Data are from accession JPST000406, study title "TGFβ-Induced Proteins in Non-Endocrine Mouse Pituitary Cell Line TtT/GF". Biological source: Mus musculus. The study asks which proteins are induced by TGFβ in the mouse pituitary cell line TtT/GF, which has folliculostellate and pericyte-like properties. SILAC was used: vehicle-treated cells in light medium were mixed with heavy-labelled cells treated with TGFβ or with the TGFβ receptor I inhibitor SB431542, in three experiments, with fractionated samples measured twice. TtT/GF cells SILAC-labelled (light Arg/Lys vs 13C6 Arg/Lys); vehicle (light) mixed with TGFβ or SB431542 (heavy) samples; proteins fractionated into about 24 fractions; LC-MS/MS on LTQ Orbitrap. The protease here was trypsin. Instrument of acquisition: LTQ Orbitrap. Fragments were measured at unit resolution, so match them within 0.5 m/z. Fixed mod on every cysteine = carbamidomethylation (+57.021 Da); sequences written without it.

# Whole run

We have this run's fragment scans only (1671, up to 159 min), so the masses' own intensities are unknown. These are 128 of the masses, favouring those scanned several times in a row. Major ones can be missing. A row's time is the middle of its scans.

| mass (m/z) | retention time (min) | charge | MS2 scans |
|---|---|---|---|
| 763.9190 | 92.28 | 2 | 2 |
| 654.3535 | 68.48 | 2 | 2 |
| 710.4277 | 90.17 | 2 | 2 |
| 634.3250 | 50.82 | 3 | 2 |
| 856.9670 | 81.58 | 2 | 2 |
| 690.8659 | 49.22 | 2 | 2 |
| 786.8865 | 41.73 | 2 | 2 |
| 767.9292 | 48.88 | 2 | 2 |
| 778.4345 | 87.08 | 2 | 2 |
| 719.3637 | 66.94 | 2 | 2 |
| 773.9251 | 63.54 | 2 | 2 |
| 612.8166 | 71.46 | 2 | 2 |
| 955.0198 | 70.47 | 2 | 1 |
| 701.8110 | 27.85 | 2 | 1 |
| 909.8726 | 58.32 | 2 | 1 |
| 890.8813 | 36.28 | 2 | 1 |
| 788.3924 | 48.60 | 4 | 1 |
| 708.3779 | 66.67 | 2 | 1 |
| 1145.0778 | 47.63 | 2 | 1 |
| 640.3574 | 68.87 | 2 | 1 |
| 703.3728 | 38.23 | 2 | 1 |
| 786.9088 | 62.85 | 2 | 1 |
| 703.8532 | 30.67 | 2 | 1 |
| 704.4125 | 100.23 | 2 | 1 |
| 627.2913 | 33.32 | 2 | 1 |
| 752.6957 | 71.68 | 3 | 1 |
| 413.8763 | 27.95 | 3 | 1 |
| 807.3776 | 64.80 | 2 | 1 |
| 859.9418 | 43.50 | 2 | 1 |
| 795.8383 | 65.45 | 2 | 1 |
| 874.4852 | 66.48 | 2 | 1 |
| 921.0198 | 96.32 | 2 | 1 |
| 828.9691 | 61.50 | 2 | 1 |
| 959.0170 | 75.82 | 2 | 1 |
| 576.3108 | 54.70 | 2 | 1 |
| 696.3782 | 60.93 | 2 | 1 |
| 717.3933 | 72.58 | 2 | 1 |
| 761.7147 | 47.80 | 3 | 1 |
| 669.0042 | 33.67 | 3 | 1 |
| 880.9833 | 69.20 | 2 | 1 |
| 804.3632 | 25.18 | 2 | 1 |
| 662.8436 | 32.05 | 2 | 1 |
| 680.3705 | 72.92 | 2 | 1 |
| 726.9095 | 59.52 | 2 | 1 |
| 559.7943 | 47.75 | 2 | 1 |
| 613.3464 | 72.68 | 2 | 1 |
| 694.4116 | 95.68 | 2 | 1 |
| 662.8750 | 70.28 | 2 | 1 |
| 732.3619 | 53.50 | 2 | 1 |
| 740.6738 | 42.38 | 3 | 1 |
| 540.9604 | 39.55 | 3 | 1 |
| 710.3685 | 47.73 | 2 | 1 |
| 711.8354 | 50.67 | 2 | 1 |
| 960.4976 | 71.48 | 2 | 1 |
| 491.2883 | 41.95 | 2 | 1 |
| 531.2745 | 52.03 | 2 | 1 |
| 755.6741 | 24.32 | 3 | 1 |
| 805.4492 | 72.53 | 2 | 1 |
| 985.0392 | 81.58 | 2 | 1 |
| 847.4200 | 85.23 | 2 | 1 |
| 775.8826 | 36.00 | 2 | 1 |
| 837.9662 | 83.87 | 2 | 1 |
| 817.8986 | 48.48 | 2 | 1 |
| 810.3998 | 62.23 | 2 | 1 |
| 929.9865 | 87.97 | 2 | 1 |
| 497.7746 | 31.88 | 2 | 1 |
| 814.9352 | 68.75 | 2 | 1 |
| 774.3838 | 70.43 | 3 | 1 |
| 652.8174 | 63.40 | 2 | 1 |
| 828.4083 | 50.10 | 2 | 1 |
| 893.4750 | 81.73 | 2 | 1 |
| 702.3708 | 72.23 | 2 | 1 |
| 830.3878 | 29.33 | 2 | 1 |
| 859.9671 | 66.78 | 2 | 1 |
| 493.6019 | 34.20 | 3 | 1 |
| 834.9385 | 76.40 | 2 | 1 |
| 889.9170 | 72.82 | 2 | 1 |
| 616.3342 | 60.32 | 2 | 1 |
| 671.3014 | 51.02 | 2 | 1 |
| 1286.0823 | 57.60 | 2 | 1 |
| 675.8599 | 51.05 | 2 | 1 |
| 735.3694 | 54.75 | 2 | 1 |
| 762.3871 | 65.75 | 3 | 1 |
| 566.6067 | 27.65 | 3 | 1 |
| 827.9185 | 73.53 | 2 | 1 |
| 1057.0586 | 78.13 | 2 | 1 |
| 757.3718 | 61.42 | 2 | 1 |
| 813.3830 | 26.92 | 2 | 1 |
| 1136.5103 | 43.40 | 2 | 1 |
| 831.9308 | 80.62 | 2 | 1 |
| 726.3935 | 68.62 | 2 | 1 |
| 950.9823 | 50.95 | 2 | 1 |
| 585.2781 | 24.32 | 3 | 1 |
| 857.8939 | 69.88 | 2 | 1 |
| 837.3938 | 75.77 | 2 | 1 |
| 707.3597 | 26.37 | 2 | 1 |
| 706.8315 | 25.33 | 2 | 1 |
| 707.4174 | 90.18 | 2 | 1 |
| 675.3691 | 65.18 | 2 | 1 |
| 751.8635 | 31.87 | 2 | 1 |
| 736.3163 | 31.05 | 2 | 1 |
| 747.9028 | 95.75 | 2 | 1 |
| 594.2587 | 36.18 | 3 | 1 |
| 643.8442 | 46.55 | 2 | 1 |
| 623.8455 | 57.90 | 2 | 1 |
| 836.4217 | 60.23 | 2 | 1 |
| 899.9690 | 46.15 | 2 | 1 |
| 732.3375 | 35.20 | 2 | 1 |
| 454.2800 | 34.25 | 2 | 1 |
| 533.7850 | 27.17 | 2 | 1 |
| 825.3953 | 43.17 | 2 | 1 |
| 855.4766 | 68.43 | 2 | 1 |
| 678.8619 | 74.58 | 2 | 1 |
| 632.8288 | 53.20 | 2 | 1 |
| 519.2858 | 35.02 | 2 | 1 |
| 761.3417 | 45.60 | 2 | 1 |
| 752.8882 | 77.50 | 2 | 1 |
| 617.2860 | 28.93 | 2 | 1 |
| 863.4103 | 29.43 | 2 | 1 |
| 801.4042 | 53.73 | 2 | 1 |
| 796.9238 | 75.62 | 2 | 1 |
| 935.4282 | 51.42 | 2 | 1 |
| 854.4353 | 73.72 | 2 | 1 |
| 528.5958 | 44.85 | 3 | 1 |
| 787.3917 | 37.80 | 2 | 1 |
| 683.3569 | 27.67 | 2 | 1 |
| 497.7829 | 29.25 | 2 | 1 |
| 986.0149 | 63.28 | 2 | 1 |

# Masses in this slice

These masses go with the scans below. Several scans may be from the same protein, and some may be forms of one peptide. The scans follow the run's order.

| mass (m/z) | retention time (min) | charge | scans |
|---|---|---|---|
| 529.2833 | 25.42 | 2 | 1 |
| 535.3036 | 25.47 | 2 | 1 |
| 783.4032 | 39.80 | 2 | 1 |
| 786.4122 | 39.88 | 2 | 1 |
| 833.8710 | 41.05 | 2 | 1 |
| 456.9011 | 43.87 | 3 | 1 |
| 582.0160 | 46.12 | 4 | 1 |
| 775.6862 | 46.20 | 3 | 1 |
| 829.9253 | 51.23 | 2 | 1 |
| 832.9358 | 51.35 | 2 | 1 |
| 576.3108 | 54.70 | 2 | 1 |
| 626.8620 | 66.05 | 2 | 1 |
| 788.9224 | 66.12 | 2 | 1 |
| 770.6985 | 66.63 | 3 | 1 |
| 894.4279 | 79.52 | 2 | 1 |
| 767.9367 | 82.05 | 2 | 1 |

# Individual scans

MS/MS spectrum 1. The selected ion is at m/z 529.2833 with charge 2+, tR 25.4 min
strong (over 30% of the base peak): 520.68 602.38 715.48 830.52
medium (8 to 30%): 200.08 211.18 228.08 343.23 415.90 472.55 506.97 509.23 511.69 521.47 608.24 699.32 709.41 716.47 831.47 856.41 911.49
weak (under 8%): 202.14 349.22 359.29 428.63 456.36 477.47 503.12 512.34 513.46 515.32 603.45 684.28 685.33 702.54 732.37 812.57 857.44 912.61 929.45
Ranked matches:
* NLDISRPDK - 0.99
Peak annotations: a2 200.08, b2-17 211.18, b2 228.08, b3 343.23, y6-18^2 349.22, y3 359.29, y7^2 415.90, b4 456.36, y8^2 472.55, p-18^2 520.68, y5 602.38, y5+i 603.45, b6 699.32, y6 715.48, y6+i 716.47, y7-18 812.57, y7 830.52, y7+i 831.47, b8 911.49, b8+i 912.61

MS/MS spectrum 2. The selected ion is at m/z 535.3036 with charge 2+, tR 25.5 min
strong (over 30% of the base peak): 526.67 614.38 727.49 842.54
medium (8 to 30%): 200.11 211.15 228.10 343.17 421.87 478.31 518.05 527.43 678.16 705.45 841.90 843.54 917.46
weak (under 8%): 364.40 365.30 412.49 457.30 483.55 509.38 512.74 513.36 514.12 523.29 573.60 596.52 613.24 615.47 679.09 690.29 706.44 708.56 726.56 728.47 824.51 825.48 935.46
Against scan 1, the neutral mass is about 12.04 Da heavier. The peaks in common include scan 1's b2 and b3. Moved by the same mass, divided by the ion's charge: scan 1's y5 to 614.38, y6 to 727.49, y7 to 842.54, y7^2 to 421.87, y8^2 to 478.31.
Ranked matches:
* NLDISR[+6.0201]PDK[+6.0201] - 0.99
Peak annotations: a2 200.11, b2-17 211.15, b2 228.10, b3 343.17, y6^2 364.40, y3 365.30, y7^2 421.87, y8^2 478.31, y4-18 509.38, p-18^2 526.67, y5-18 596.52, y5 614.38, y5+i 615.47, b6 705.45, b6+i 706.44, y6 727.49, y6+i 728.47, y7-18 824.51, y7 842.54, y7+i 843.54, b8 917.46

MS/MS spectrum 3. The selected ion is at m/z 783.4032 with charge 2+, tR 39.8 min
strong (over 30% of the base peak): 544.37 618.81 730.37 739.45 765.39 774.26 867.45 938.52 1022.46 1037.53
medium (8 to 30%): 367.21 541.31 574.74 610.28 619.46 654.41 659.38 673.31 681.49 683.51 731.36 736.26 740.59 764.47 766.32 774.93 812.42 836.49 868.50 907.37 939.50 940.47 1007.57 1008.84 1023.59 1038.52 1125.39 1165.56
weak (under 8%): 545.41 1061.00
Ranked matches:
* SLEAQVAHADQQLR - 0.99
Peak annotations: y4 544.37, y4+i 545.41, b6-18 610.28, y11^2 618.81, y5 659.38, y12^2 683.51, y6 730.37, y6+i 731.36, p-18^2 774.26, b8 836.49, y7 867.45, y7+i 868.50, b9 907.37, y8 938.52, y8+i 939.50, b10 1022.46, b10+i 1023.59, y9 1037.53, y9+i 1038.52, y10 1165.56

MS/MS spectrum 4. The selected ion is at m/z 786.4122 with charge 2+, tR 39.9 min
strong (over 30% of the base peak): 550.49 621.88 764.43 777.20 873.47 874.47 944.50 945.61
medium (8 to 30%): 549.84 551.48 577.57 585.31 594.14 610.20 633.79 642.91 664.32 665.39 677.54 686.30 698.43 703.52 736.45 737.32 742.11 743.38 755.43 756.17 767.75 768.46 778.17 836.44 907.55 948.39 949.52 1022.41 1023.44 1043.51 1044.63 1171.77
Relative to scan 3, the neutral mass is about 6.02 Da heavier. Recurring here: that scan's b8, b9 and b10. Shifted by that mass: that scan's y4 to 550.49, y5 to 665.39, y6 to 736.45, y7 to 873.47, y8 to 944.50.
Ranked matches:
* SLEAQVAHADQQLR[+6.0201] - 0.99
Peak annotations: y4 550.49, y4+i 551.48, y11^2 621.88, y5 665.39, y6 736.45, y6+i 737.32, p-18^2 777.20, b8 836.44, y7 873.47, y7+i 874.47, b9 907.55, y8 944.50, y8+i 945.61, b10 1022.41, b10+i 1023.44, y9 1043.51, y9+i 1044.63, y10 1171.77

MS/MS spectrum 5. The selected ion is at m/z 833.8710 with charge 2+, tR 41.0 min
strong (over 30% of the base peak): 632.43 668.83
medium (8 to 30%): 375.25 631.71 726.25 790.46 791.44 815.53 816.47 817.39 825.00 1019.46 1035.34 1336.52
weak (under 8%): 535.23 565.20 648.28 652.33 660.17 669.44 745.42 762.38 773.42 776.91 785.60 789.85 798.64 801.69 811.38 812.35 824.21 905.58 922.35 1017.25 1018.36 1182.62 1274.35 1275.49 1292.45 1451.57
Ranked matches:
* NTDPGYNCLPCPPR[+6.0201] - 0.99
Peak annotations: y3 375.25, y4 535.23, y5 632.43, b6 648.28, y11^2 668.83, y12^2 726.25, y6 745.42, b7 762.38, y13^2 776.91, p-18^2 825.00, y7 905.58, b8 922.35, b9-17 1018.36, y8 1019.46, b9 1035.34, y9 1182.62, b11-17 1275.49, b11 1292.45, y11 1336.52, y12 1451.57

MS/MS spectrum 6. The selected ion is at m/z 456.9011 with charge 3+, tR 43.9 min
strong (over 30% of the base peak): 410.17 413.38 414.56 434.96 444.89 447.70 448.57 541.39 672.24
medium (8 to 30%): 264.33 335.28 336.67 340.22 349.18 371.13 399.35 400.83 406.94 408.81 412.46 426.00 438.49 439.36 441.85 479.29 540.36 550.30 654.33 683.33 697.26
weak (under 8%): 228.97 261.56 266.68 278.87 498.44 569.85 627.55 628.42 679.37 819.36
Ranked matches:
* EHGLIFMETSAK[+6.0201] - 0.85
Peak annotations: y6^2 336.67, b6-18^2 340.22, b6^2 349.18, y7^2 410.17, y4 412.46, b8^2 479.29, y5 541.39, b5 550.30, y6 672.24, b6-18 679.37, b6 697.26, y7 819.36

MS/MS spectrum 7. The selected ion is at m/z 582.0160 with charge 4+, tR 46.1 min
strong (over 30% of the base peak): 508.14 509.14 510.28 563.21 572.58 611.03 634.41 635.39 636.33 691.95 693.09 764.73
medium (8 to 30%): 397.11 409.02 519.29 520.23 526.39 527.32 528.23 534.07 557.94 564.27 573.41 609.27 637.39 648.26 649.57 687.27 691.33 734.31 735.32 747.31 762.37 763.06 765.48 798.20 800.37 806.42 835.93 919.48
Ranked matches:
* FTMDCAAPTIHVYEQHENR[+6.0201] - 0.70
Peak annotations: y12^3 510.28, y14^3 557.94, y9^2 609.27, y15^3 611.03, y16^3 649.57, y17^3 693.09, y12^2 764.73, y13^2 or y6-18 800.37, y14^2 835.93

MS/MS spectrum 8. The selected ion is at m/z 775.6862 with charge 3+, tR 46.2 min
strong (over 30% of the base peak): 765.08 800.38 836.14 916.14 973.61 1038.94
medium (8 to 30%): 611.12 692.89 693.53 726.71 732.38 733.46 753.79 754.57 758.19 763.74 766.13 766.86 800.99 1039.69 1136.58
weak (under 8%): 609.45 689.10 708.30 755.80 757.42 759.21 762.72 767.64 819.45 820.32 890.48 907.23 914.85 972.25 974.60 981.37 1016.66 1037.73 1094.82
Ranked matches:
* FTMDCAAPTIHVYEQHENR[+6.0201] - 0.99
Peak annotations: y9^2 609.45, y15^3 611.12, y18^3 726.71, b13^2 754.57, y12^2 765.08, y13^2 800.38, y14^2 836.14, y15^2 916.14, y16^2 973.61, y7 981.37, y17^2 1038.94

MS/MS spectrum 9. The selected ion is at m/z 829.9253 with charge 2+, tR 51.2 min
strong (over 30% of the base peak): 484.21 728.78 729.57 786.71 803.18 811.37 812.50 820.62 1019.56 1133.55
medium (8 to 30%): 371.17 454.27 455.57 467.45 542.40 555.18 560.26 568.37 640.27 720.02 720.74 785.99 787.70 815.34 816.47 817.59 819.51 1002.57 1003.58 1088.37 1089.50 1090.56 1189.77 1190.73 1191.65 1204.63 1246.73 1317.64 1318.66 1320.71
Ranked matches:
* NQVALNPQNTVFDAK - 0.90
Peak annotations: b6 640.27, p-18^2 820.62, y9-17 1002.57, y9 1019.56, y10 1133.55, y11 1246.73, y12 1317.64, y12+i 1318.66

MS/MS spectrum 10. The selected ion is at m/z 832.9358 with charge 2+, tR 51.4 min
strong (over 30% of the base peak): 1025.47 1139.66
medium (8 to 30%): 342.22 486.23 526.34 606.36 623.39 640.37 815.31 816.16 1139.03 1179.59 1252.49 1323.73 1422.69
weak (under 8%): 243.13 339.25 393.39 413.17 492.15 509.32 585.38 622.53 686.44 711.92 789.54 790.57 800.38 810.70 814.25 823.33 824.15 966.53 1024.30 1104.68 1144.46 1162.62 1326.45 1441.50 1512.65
Relative to scan 9, this peptide measures about 6.02 Da heavier. The peaks in common include scan 9's b6. Shifted by that mass: that scan's y9 to 1025.47, y10 to 1139.66, y11 to 1252.49, y12 to 1323.73.
Ranked matches:
* NQVALNPQNTVFDAK[+6.0201] - 0.99
Peak annotations: b2 243.13, y3 339.25, b3 342.22, b4 413.17, y4 486.23, b5-17 509.32, b5 526.34, y5 585.38, b6-17 623.39, b6 640.37, y6 686.44, y13^2 711.92, y7 800.38, y9 1025.47, y10 1139.66, b11-17 1162.62, b11 1179.59, y11 1252.49, y12 1323.73, b12 1326.45, y13 1422.69, b13 1441.50, b14 1512.65

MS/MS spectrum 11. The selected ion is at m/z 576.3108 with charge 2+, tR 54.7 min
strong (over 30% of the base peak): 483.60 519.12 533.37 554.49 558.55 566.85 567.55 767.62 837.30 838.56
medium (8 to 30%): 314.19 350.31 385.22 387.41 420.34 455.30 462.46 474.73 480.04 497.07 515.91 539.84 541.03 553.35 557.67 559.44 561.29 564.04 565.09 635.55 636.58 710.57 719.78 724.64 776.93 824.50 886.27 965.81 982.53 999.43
Ranked matches:
* NAQAMADALLK[+6.0201] - 0.99
Peak annotations: b3 314.19, b4 385.22, p-18^2 567.55, y6 636.58, y7 767.62, y8 838.56, b9 886.27, b10-17 982.53, b10 999.43

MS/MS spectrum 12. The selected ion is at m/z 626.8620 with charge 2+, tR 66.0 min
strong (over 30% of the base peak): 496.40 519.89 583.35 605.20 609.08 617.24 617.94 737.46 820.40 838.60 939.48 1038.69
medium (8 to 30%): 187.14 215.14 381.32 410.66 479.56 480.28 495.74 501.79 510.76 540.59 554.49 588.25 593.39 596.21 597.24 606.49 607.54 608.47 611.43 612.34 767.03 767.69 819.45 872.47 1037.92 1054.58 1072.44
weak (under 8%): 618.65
Ranked matches:
* TIVTTLQDSIR[+6.0201] - 0.99
Peak annotations: a2 187.14, b2 215.14, y3 381.32, y4 496.40, y9^2 519.89, b6-18 611.43, p-18^2 617.94, y6 737.46, y7 838.60, b8 872.47, y8 939.48, y9 1038.69, b10-18 1054.58, b10 1072.44

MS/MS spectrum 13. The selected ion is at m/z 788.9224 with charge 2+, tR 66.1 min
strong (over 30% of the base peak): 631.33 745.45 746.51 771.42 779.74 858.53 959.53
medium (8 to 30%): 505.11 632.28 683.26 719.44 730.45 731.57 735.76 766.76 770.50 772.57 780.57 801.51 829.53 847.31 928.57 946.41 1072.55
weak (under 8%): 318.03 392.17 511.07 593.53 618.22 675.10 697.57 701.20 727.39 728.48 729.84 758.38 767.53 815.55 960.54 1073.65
Ranked matches:
* DLYILTGAVPSEHR[+6.0201] - 0.99
Peak annotations: y2 318.03, b3 392.17, b4 505.11, y11^2 593.53, b5 618.22, y5 631.33, y5+i 632.28, y12^2 675.10, b6 719.44, y6 730.45, y6+i 731.57, b7-18 758.38, p-18^2 779.74, y7 801.51, b8-18 829.53, b8 847.31, y8 858.53, b9-18 928.57, b9 946.41, y9 959.53, y9+i 960.54, y10 1072.55, y10+i 1073.65

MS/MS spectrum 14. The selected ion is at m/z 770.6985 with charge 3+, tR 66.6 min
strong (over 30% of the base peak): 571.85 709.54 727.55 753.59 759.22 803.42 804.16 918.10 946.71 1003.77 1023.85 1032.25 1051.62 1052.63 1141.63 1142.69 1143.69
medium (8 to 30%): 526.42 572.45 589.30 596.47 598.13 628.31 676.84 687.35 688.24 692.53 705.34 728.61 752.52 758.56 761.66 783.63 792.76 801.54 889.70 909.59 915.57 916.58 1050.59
Ranked matches:
* CSGNGGGDVHQGFQSLLTEVNK[+6.0201] - 0.90
Peak annotations: b11-18^2 526.42, y5 596.47, b13-18^2 628.31, b8-18 687.35, y6-17 or b14-18^2 692.53, b8 705.34, y6 709.54, b16^2 801.54, y14^2 803.42, y16^2 889.70, y8 909.59, y17^2 918.10, y18^2 946.71, y19^2 1003.77, y20^2 1032.25

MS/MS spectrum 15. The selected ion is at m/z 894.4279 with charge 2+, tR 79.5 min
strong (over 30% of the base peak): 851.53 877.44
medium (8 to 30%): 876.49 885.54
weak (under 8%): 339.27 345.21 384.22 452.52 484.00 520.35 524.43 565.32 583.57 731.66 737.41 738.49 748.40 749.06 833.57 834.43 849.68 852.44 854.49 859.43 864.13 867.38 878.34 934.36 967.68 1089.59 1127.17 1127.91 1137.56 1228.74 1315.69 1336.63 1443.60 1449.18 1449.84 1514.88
Ranked matches:
* CLAQSTCLCELLTGR[+6.0201] - 0.99
Peak annotations: y3 339.27, b3 345.21, y4 452.52, y7 854.49, p-18^2 885.54, b8 934.36, y8 967.68, y10 1228.74, y11 1315.69, b11 1336.63, y12 1443.60, b12 1449.84, y13 1514.88

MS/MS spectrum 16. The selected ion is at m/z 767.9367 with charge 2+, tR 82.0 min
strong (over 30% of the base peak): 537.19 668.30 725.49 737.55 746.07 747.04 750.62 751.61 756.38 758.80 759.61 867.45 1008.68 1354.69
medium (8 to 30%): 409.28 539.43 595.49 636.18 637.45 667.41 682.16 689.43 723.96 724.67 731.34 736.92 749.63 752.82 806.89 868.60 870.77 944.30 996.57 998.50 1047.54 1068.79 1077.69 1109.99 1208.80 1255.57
Ranked matches:
* NVIVLQTVMQEVR[+6.0201] - 0.99
Peak annotations: y3 or b4-17 409.28, y4 537.19, b5 539.43, b6 667.41, y5 668.30, p-18^2 758.80, b8 867.45, b8+i 868.60, y8 996.57, b9 998.50, y10 1208.80, b11 1255.57, b12 1354.69

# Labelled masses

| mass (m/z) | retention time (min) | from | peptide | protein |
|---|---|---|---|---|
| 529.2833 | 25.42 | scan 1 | NLDISRPDK | Stt3a |
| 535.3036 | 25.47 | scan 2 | NLDISR[+6.0201]PDK[+6.0201] | Stt3a |
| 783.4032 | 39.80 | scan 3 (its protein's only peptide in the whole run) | SLEAQVAHADQQLR | Numa1 (rests on one peptide) |
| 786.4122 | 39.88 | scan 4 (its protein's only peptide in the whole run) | SLEAQVAHADQQLR[+6.0201] | Numa1 (rests on one peptide) |
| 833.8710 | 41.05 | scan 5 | NTDPGYNCLPCPPR[+6.0201] | Thbs1 |
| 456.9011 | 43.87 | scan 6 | EHGLIFMETSAK[+6.0201] | Rab2a (or a close relative) |
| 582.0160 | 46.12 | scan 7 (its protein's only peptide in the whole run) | FTMDCAAPTIHVYEQHENR[+6.0201] (uncertain) | Emc8, if the peptide is right (rests on one peptide) |
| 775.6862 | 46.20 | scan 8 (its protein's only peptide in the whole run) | FTMDCAAPTIHVYEQHENR[+6.0201] | Emc8 (rests on one peptide) |
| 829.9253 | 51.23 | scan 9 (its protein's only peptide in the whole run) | NQVALNPQNTVFDAK | Hspa1a (or a close relative) (rests on one peptide) |
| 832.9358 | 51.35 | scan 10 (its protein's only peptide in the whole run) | NQVALNPQNTVFDAK[+6.0201] | Hspa1a (or a close relative) (rests on one peptide) |
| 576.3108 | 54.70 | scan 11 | NAQAMADALLK[+6.0201] | Shmt2 |
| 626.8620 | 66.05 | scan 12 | TIVTTLQDSIR[+6.0201] | Thbs1 |
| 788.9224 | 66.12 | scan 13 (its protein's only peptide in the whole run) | DLYILTGAVPSEHR[+6.0201] | Endod1 (rests on one peptide) |
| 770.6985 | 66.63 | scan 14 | CSGNGGGDVHQGFQSLLTEVNK[+6.0201] | Serpinb6 |
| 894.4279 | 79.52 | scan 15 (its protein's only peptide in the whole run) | CLAQSTCLCELLTGR[+6.0201] | Fhip2a (rests on one peptide) |
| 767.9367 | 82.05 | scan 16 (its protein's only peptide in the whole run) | NVIVLQTVMQEVR[+6.0201] | Dis3 (rests on one peptide) |

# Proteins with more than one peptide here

- Scans 5 and 12: 2 peptides of Thrombospondin-1 (Thbs1, P35441). These scans cover residues 289-299 and 610-623 of its 1170 residues.